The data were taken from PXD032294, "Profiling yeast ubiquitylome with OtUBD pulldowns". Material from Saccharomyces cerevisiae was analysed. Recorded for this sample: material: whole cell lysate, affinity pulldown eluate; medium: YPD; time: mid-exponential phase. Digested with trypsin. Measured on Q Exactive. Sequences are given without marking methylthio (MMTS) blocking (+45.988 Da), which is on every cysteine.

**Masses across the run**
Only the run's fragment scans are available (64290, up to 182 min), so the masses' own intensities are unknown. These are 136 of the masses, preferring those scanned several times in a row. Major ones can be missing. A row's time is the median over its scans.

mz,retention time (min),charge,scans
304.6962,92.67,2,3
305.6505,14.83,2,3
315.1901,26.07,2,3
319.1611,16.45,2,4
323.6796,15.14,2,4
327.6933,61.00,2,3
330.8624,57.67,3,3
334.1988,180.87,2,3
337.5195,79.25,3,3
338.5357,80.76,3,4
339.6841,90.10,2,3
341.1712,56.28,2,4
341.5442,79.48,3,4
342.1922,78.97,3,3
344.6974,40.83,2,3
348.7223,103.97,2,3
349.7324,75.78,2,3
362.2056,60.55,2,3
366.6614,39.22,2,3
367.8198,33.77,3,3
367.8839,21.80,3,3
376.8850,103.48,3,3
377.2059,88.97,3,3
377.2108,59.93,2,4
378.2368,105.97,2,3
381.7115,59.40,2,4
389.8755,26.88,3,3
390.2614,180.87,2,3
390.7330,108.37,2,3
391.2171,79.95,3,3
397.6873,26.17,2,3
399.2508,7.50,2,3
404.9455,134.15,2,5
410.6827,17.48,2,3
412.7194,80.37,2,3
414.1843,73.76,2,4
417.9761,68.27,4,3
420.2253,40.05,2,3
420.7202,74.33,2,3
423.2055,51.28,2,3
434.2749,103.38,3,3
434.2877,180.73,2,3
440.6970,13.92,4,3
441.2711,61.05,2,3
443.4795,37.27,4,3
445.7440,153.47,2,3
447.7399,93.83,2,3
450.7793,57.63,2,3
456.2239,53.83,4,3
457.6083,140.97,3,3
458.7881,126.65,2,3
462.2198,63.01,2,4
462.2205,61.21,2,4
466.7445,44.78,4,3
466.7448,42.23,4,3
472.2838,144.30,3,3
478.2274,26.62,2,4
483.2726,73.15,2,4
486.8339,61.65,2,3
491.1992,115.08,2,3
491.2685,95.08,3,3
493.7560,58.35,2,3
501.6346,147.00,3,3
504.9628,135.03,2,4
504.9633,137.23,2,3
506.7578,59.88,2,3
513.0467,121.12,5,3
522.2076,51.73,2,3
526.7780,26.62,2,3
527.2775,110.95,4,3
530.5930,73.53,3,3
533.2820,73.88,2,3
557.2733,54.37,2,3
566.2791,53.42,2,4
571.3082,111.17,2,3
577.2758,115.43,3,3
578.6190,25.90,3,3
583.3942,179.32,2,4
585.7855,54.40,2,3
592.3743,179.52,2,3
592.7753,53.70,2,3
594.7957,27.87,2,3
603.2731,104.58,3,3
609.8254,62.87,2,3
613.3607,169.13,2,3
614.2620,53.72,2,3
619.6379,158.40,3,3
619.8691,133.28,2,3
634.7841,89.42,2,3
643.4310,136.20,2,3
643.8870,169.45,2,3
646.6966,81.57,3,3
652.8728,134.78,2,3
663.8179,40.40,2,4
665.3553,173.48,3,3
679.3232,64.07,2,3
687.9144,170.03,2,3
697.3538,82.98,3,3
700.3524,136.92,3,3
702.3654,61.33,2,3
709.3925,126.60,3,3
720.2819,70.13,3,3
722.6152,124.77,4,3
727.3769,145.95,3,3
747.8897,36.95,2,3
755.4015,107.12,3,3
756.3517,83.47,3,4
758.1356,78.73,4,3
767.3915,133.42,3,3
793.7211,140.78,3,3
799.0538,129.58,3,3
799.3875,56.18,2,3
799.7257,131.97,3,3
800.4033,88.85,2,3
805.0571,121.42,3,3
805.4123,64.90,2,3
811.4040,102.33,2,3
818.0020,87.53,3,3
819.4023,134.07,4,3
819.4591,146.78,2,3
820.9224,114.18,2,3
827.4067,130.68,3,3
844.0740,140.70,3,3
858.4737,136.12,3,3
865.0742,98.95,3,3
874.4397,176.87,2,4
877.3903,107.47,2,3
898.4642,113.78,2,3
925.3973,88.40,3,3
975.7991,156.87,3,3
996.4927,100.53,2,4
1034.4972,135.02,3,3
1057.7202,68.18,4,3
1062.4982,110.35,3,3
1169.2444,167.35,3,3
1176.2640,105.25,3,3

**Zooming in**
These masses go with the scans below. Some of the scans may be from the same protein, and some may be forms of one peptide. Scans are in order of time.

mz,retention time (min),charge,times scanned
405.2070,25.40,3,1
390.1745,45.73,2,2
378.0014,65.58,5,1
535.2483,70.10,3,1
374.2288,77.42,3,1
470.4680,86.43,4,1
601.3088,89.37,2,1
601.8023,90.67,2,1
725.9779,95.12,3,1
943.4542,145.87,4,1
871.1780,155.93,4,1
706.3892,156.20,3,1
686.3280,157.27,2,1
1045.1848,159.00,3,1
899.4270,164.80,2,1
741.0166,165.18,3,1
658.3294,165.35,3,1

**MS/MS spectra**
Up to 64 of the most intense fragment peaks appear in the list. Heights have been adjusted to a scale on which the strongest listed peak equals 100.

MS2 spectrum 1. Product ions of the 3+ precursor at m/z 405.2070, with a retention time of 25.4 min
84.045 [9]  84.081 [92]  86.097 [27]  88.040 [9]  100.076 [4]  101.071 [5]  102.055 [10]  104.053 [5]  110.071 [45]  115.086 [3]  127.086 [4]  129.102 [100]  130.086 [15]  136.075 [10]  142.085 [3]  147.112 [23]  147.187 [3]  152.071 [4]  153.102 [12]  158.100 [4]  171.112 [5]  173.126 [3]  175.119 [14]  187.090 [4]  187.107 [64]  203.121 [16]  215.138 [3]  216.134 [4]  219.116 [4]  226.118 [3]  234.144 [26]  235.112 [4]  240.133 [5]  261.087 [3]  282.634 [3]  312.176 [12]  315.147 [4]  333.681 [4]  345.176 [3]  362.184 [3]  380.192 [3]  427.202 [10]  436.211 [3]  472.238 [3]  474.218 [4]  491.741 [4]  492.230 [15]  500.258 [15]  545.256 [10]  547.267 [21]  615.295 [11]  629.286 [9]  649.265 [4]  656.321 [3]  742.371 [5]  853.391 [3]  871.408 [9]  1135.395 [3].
Ion assignments:
Imm-E-H2O 84.045
Imm-K-NH3 84.081
Imm-L/I 86.097
a1 88.040
Imm-E 102.055
Imm-H 110.071
y1-H2O 129.102
y1-NH3 130.086
y1 147.112
a2 187.107
y2-H2O 216.134
y2 234.144
y5++ 315.147
y3-H2O 345.176
int(EIH-H2O) 362.184
int(EIH) 380.192
y7-H2O++ 427.202
y7++ 436.211
b4 472.238
y4-H2O 474.218
y8-NH3++ 491.741
y4 492.230
y8++ 500.258
y5 629.286
y6 742.371
y7 871.408
Candidates, best first:
- DVKEIHEESK, 99%

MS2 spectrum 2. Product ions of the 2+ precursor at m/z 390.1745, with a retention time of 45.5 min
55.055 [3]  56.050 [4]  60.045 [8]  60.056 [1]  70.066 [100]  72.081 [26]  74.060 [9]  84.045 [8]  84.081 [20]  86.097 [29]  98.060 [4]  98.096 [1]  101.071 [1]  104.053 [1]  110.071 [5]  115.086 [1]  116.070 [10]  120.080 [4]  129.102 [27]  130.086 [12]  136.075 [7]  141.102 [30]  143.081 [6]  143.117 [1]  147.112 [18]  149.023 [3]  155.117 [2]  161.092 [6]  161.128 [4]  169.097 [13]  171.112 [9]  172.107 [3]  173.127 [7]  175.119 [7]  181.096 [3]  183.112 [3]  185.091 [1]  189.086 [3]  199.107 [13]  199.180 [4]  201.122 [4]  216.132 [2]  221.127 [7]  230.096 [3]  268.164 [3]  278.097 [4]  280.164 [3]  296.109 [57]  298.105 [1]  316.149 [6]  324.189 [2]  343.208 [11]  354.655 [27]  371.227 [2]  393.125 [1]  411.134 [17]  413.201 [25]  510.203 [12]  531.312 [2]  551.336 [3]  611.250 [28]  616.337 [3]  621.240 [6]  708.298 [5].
Ion assignments:
Imm-P 70.066
Imm-V 72.081
Imm-T 74.060
Imm-K-NH3 84.081
y1-H2O 129.102
y1-NH3 130.086
a2 141.102
y1 147.112
b2 169.097
int(PT-CO) 171.112
int(TV-CO) 173.127
int(PT-H2O) 181.096
int(TV-H2O) 183.112
int(PT) 199.107
int(TV) 201.122
y2-H2O 278.097
y2 296.109
int(TVD) 316.149
y6++ 354.655
y3-H2O 393.125
y3 411.134
int(PTVD) 413.201
y4 510.203
y5 611.250
y6 708.298
Candidates, best first:
- APTVDCK, 99%

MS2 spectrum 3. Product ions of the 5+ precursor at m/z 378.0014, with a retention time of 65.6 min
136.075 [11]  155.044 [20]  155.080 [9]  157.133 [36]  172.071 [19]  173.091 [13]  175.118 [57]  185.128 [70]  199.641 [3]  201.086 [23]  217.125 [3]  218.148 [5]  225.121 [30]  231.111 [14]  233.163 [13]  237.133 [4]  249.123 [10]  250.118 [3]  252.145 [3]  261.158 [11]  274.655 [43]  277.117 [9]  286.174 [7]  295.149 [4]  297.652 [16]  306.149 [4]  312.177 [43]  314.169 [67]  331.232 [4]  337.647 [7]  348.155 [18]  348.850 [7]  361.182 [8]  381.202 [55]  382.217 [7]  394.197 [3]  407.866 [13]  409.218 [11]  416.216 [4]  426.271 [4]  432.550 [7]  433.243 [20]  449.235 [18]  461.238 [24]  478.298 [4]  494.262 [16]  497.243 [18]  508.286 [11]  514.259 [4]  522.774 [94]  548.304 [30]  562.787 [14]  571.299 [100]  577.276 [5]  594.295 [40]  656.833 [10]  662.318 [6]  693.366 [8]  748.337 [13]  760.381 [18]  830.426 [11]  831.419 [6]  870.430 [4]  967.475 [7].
Ion assignments:
int(PG) 155.080
a2 157.133
int(GN) 172.071
int(AE-CO) 173.091
y1 175.118
b2 185.128
int(AE) 201.086
y3++ 225.121
int(FL-CO) 233.163
int(VH) 237.133
int(EF-CO) 249.123
int(FL) 261.158
y4++ 274.655
int(EF) 277.117
a3 286.174
y2-NH3 295.149
y2 312.177
b3 314.169
int(AEF) 348.155
y9+++ 348.850
y10+++ 381.202
int(PGAR) 382.217
a4 433.243
y3 449.235
b4 461.238
y8++ 494.262
y9-NH3++ 514.259
y9++ 522.774
y4 548.304
y10-NH3++ 562.787
y10++ 571.299
int(PGARPD) 594.295
y12++ 656.833
y6 760.381
Candidates, best first:
- IAEFLGNPGARPDVHHR, 99%

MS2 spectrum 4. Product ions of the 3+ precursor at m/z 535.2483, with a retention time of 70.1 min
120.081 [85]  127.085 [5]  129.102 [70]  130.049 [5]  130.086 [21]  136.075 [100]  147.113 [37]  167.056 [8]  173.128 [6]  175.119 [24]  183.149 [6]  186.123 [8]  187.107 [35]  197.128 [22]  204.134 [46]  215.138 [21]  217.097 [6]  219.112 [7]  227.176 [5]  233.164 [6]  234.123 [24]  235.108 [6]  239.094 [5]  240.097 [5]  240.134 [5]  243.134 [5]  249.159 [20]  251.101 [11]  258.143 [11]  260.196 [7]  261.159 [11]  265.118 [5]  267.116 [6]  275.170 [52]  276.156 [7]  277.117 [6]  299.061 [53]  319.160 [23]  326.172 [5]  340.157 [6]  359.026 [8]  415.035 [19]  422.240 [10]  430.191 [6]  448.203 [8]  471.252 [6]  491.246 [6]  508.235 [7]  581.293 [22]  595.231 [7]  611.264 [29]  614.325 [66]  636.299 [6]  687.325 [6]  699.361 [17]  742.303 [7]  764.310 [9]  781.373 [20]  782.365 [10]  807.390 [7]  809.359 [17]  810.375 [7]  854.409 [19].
Ion assignments:
y1-H2O 129.102
y1-NH3 130.086
Imm-Y 136.075
y1 147.113
y2-H2O 186.123
y2-NH3 187.107
y2 204.134
y3 319.160
y4-H2O 430.191
y4 448.203
b4 471.252
y5 611.264
b6 699.361
y6 742.303
Candidates, best first:
- KVENLDYMYEN(deam)GK, 99%

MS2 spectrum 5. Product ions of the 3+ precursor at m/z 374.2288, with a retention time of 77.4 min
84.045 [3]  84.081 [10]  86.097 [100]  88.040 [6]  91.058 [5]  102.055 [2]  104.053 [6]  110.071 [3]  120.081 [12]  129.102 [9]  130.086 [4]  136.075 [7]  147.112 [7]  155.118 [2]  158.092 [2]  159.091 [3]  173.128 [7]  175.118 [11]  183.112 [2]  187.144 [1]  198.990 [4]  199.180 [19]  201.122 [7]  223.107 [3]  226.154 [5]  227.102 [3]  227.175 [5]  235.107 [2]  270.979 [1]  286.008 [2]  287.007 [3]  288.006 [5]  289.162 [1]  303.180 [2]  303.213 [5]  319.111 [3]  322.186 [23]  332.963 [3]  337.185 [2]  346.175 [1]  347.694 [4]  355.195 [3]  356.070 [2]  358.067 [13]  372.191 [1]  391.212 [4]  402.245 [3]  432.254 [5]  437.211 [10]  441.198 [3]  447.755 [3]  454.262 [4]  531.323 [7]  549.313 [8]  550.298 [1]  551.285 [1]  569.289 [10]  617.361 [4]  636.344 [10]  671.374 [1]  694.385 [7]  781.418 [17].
Ion assignments:
Imm-E-H2O 84.045
Imm-K-NH3 84.081
Imm-L/I 86.097
Imm-E 102.055
Imm-Y 136.075
y1-NH3 158.092
int(LS-CO) 173.128
y1 175.118
int(LS-H2O) 183.112
a2 199.180
int(LS) 201.122
b2 227.175
y2 303.213
y5++ 347.694
y6++ 391.212
y3 432.254
y7++ 447.755
y4 531.323
y5 694.385
y6 781.418
Candidates, best first:
- ILLSYVEKR, 99%

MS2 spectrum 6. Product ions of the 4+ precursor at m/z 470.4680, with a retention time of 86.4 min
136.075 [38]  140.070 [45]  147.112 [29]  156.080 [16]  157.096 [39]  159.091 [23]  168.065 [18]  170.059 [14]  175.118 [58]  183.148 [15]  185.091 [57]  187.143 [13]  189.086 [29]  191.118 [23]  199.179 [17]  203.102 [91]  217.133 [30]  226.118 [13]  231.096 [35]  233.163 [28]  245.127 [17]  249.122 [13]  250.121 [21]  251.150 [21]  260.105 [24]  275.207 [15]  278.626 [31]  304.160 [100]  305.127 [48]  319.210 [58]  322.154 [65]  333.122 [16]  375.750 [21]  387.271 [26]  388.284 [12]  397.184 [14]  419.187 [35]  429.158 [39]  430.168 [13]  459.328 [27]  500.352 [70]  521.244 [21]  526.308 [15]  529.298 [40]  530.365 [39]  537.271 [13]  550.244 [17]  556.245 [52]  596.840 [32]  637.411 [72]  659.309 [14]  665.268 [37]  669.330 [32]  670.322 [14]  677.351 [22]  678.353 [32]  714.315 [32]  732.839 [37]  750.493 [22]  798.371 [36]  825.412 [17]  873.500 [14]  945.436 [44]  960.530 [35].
Ion assignments:
y1 175.118
a2 203.102
b2 231.096
y4++ 278.626
y2 304.160
y3 419.187
y12+++ 521.244
y8++ 537.271
y4 556.245
y10++ 659.309
y5 669.330
y11++ 732.839
y6 798.371
y7 945.436
Candidates, best first:
- TESPFEDKFEIHDER, 99%

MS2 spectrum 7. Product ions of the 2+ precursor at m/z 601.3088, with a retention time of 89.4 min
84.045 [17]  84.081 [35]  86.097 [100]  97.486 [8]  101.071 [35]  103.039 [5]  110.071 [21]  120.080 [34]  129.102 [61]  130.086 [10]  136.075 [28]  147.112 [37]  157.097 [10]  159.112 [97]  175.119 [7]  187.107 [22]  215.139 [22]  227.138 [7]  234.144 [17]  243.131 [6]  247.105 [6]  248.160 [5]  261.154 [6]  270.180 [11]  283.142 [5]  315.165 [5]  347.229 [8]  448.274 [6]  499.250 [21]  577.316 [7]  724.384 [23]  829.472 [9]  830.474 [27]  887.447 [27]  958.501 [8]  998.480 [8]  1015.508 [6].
Ion assignments:
Imm-E-H2O 84.045
Imm-K-NH3 84.081
Imm-L/I 86.097
Imm-Q 101.071
Imm-F 120.080
y1-H2O 129.102
y1-NH3 130.086
Imm-Y 136.075
y1 147.112
a2 159.112
b2 187.107
int(TL) 215.139
y2 234.144
b3 315.165
y3 347.229
y4 448.274
y8-H2O++ 499.250
y5 577.316
y6 724.384
y7 887.447
y8-NH3 998.480
y8 1015.508
Candidates, best first:
- SVQYFETLSK, 99%

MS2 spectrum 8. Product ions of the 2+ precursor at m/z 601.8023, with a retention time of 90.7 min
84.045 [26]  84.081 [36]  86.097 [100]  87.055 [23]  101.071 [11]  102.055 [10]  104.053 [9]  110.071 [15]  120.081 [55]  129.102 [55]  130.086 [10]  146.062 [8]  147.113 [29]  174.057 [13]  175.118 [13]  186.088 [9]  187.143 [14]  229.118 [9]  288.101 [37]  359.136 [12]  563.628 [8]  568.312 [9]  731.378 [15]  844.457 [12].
Ion assignments:
Imm-K-NH3 84.081
Imm-L/I 86.097
Imm-N 87.055
Imm-M 104.053
Imm-H 110.071
y1-H2O 129.102
y1-NH3 130.086
a1 146.062
y1 147.113
b1 174.057
int(NA) 186.088
b2 288.101
b3 359.136
y5 568.312
y6 731.378
y7 844.457
Candidates, best first:
- (ac)-MNALYNHAVK, 99%

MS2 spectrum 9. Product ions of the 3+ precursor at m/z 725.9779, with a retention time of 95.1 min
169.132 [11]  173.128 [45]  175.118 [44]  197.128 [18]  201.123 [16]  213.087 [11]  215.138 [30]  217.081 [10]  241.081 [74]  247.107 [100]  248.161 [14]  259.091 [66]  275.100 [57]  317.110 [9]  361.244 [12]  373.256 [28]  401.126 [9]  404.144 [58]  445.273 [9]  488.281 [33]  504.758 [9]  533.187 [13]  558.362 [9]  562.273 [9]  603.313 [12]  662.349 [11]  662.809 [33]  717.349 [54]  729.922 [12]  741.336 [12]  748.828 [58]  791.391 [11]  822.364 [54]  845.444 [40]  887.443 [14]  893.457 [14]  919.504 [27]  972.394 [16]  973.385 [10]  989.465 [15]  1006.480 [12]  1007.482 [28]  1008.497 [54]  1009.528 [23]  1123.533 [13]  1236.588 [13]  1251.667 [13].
Ion assignments:
y1 175.118
int(EE-H2O) 241.081
a2 247.107
int(EE) 259.091
b2 275.100
int(DSN) 317.110
y3 373.256
b3 404.144
y4 488.281
y8++ 504.758
b4 533.187
y9++ 562.273
y5 603.313
y11++ 662.809
y6 717.349
y13++ 748.828
y14++ 822.364
y7 845.444
y8 1008.497
y9 1123.533
Candidates, best first:
- (pyro)-QYEEFGDSNDYKNDDVVR, 99%

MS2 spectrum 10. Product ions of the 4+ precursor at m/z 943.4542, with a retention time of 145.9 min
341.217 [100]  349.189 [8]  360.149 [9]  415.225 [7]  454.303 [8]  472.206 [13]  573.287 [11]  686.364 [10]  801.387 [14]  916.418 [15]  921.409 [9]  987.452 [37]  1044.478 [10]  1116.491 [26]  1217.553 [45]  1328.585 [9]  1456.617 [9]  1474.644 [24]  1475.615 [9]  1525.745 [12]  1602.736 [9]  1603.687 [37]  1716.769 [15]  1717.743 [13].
Ion assignments:
b3 341.217
y3 349.189
b4 454.303
int(QDLD) 472.206
y5 573.287
y6 686.364
y7 801.387
y8 916.418
y9 987.452
y10 1116.491
y11 1217.553
y12-NH3 1328.585
y13 1474.644
y14 1603.687
y15 1716.769
Candidates, best first:
- LVQIAEEESDKEIQDLDVIEEQTEADDLSHMAK, 90%

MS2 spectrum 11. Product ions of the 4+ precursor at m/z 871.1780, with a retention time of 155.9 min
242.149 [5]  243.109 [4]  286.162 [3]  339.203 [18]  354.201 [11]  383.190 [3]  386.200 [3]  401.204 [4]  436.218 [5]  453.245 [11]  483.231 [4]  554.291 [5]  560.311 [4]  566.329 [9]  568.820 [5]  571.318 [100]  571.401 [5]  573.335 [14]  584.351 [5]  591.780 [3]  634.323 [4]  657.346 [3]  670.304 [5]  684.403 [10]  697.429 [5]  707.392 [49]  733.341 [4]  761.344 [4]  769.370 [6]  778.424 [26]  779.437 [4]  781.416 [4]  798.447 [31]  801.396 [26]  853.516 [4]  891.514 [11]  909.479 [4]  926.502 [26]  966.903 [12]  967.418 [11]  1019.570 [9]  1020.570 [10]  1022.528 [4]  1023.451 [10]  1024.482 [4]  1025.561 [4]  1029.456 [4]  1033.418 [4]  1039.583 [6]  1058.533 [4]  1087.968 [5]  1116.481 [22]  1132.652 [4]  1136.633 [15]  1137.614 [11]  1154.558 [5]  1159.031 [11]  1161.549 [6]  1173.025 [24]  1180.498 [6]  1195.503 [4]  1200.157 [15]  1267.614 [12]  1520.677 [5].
Ion assignments:
int(LQ) 242.149
int(QN) 243.109
y5++ 286.162
int(PLQ) 339.203
int(PLQN) 453.245
y5-NH3 554.291
y10-NH3++ 560.311
int(PLQNI) 566.329
y10++ 568.820
y5 571.318
y6 684.403
y7-NH3 781.416
y7 798.447
y8-NH3 909.479
y8 926.502
b16++ 966.903
y18++ 1022.528
b17++ 1023.451
b9 1033.418
y9 1039.583
b18++ 1087.968
b19++ 1116.481
y10 1136.633
b20++ 1173.025
b10 1180.498
Candidates, best first:
- SSTQDHYDVFWATQHEIEGLPLQNIPLGER at M+1, 90%

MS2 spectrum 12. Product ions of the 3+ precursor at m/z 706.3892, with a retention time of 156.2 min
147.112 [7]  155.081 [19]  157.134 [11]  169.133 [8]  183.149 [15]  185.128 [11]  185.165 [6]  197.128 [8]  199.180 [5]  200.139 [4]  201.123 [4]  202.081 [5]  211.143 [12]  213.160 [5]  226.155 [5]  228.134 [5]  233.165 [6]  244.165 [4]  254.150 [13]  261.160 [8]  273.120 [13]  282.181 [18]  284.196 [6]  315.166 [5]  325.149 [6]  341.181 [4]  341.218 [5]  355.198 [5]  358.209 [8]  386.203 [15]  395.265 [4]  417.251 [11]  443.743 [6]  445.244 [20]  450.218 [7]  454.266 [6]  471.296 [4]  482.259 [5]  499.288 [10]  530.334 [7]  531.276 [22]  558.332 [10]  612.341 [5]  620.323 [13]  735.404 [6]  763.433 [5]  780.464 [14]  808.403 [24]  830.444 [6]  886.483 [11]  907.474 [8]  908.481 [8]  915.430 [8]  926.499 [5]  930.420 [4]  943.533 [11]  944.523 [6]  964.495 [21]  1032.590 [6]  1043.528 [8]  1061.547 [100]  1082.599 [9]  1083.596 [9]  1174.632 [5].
Ion assignments:
y1 147.112
int(PG) 155.081
int(IA-CO) 157.134
int(LP-CO) 183.149
int(IA) 185.128
int(NI-CO) 200.139
int(VT) 201.123
int(SN) 202.081
int(LP) 211.143
int(NI) 228.134
int(PGV) 254.150
b3 273.120
int(PIA) 282.181
int(SNI) 315.166
int(NIL) 341.218
int(PGVT) 355.198
a4 358.209
b4 386.203
int(LPIA) 395.265
int(PIAY) 445.244
y4 450.218
a5 471.296
b5-NH3 482.259
b5 499.288
y11++ 531.276
int(PIAYI) 558.332
y6 620.323
b8-NH3 763.433
b8 780.464
y8 808.403
y9 907.474
y9 iso1 908.481
b9-NH3 926.499
b9 943.533
y10 964.495
y11-H2O 1043.528
y11 1061.547
y12 1174.632
Candidates, best first:
- ASNILPIAYIPGVTSGLSTDK, 99%

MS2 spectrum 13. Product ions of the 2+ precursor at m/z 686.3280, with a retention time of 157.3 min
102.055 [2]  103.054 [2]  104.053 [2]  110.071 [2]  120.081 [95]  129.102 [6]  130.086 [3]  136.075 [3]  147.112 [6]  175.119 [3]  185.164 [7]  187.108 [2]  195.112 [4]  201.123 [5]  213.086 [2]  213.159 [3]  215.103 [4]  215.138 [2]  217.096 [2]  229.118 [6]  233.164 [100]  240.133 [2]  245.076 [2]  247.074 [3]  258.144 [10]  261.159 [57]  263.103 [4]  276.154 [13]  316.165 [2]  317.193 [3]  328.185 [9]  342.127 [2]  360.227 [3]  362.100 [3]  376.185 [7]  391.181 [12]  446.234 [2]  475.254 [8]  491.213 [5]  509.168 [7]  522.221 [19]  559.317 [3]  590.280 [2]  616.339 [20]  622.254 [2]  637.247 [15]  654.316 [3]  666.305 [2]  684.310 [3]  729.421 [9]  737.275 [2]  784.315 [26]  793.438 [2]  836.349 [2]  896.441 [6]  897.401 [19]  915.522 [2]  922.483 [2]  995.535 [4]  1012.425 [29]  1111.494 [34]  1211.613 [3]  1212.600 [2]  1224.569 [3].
Ion assignments:
Imm-E 102.055
Imm-M 104.053
Imm-F 120.081
y1-H2O 129.102
y1-NH3 130.086
y1 147.112
int(LV-CO) 185.164
int(VD-CO) 187.108
int(DI-CO) 201.123
int(LV) 213.159
int(VD) 215.103
int(DI) 229.118
a2 233.164
int(DE) 245.076
int(DM) 247.074
y2-H2O 258.144
b2 261.159
int(FD) 263.103
y2 276.154
int(LVD) 328.185
b3 360.227
int(DMD) 362.100
int(DIF) 376.185
y3 391.181
b4 475.254
int(DIFD) 491.213
int(FDMD) 509.168
y4 522.221
y5 637.247
y6 784.315
y7 897.401
y8 1012.425
y9 1111.494
y10 1224.569
Candidates, best first:
- FLVDIFDMDEK, 99%

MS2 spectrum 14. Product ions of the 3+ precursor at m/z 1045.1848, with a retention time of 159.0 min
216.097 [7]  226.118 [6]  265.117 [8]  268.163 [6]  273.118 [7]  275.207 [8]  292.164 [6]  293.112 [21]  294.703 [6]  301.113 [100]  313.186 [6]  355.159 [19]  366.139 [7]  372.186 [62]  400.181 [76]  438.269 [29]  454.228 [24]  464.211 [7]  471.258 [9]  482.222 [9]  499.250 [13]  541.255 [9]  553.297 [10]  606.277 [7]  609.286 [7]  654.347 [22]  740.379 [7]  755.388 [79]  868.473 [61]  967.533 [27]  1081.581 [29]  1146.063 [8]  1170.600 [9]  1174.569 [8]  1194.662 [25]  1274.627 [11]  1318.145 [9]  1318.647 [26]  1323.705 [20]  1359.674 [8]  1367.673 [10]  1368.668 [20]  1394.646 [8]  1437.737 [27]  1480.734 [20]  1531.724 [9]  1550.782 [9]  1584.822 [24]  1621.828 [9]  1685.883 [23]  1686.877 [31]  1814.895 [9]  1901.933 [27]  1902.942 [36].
Ion assignments:
int(QS) 216.097
a3 273.118
y2 275.207
int(YK) 292.164
b3 301.113
int(NVV) 313.186
a4 372.186
b4 400.181
y3 438.269
a5 471.258
b5-NH3 482.222
b5 499.250
y4 553.297
y5 654.347
y6 755.388
y7 868.473
y8 967.533
y9 1081.581
y19++ 1146.063
y20++ 1174.569
y10 1194.662
y22++ 1274.627
y23++ 1318.145
y23++ iso1 1318.647
y11 1323.705
y24++ 1367.673
y12 1437.737
y13 1584.822
y14 1685.883
y14 iso1 1686.877
y15 1814.895
y16 1901.933
y16 iso1 1902.942
Candidates, best first:
- GENVVSSLGNFQSETFNELNVITTDYKK, 99%

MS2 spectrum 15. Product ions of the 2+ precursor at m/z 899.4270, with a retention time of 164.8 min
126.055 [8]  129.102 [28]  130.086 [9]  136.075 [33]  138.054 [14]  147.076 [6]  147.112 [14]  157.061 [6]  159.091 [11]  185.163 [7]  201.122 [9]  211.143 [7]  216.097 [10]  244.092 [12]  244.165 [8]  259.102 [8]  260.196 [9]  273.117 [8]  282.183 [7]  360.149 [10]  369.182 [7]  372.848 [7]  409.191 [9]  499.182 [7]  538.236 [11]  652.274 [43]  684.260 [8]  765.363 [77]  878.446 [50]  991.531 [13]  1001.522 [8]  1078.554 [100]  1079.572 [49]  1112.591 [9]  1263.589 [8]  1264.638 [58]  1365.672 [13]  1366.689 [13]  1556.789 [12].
Ion assignments:
y1-H2O 129.102
y1-NH3 130.086
a2 147.076
y1 147.112
b2-H2O 157.061
Imm-W 159.091
int(SL) 201.122
int(NT) 216.097
b3-H2O 244.092
int(SGN) 259.102
y2 260.196
int(GNT) 273.117
int(SGNT) 360.149
y3 409.191
y4 538.236
y5 652.274
y6 765.363
y7 878.446
y8 991.531
y9 1078.554
y10 1264.638
y11 1365.672
Candidates, best first:
- SSSGNTWSLILNECLK, 99%

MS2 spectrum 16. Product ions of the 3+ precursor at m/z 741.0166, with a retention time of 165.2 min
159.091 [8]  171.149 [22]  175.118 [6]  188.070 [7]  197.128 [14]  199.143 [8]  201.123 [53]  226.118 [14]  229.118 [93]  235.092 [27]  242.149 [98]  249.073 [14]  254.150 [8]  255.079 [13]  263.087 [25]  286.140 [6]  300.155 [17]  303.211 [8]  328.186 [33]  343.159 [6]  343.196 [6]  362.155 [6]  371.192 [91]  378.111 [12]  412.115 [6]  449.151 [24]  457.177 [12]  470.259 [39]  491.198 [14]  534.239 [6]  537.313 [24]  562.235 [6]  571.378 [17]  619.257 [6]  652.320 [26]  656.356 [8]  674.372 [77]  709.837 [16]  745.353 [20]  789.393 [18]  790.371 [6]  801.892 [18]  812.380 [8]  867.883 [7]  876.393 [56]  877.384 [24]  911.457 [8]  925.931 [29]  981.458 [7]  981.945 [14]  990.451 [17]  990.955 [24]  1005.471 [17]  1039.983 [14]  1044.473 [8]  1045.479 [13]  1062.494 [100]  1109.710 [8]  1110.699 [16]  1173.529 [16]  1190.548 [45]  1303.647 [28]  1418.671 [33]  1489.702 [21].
Ion assignments: none made
Candidates, best first: unassigned

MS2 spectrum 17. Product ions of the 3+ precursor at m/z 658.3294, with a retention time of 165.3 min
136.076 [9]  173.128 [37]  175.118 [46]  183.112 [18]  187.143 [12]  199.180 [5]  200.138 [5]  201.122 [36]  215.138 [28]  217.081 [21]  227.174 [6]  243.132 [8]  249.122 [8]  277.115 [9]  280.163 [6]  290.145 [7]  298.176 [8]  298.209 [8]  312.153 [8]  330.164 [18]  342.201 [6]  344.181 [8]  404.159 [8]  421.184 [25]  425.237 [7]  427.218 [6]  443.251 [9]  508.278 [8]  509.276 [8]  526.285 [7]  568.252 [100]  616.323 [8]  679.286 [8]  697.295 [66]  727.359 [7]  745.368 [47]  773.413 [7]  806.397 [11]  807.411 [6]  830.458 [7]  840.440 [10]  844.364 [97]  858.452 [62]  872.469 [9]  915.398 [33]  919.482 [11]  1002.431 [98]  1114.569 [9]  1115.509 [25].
Ion assignments:
int(LS-CO) 173.128
y1 175.118
b2-NH3 183.112
int(IL-CO) 199.180
b2 200.138
int(LS) 201.122
int(EL-CO) 215.138
int(SE) 217.081
int(IL) 227.174
int(EL) 243.132
int(FE-CO) 249.122
int(FE) 277.115
y2 290.145
int(SEL-H2O) 312.153
int(SEL) 330.164
y3-NH3 404.159
y3 421.184
int(LSEI) 443.251
y4 568.252
b6 616.323
y5-H2O 679.286
y5 697.295
b7-H2O 727.359
b7 745.368
a8 830.458
b8-H2O 840.440
y6 844.364
b8 858.452
y7 915.398
y8 1002.431
y9 1115.509
Candidates, best first:
- AKSELSEILSAFEFMDR, 99%

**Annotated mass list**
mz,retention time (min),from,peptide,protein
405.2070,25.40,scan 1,DVKEIHEESK,FAA1
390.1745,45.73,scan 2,APTVDCK,FET4
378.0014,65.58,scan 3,IAEFLGNPGARPDVHHR,FET4
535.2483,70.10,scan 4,KVENLDYMYEN(deam)GK,NDC1
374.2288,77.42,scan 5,ILLSYVEKR,FET4
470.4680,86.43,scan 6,TESPFEDKFEIHDER,OPY2
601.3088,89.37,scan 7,SVQYFETLSK,ECM30
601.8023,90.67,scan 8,(ac)-MNALYNHAVK,BOS1
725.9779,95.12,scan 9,(pyro)-QYEEFGDSNDYKNDDVVR,FET4
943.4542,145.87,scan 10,LVQIAEEESDKEIQDLDVIEEQTEADDLSHMAK,OPY2
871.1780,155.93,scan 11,SSTQDHYDVFWATQHEIEGLPLQNIPLGER at M+1,ECM30
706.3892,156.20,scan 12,ASNILPIAYIPGVTSGLSTDK,OPY2
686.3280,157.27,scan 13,FLVDIFDMDEK,FET4
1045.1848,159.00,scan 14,GENVVSSLGNFQSETFNELNVITTDYKK,NSA1
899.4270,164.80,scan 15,SSSGNTWSLILNECLK,NDC1
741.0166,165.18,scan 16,not assigned,-
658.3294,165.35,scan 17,AKSELSEILSAFEFMDR,DLD3

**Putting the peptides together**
- Scans 2, 3, 5, 9 and 13: 5 peptides of Low-affinity Fe(2+) transport protein (FET4, P40988). These scans cover residues 4-45, 306-316 and 535-543 of its 552 residues.
- Scans 4 and 15: 2 peptides of Nucleoporin NDC1 (NDC1, P32500). These scans cover residues 316-331 and 361-373 of its 655 residues.
- Scans 6, 10 and 12: 3 peptides of Protein OPY2 (OPY2, Q06810). These scans cover residues 196-216, 277-309 and 346-360 of its 360 residues.
- Scans 7 and 11: 2 peptides of Protein ECM30 (ECM30, Q06673). These scans cover residues 164-193 and 942-951 of its 1274 residues.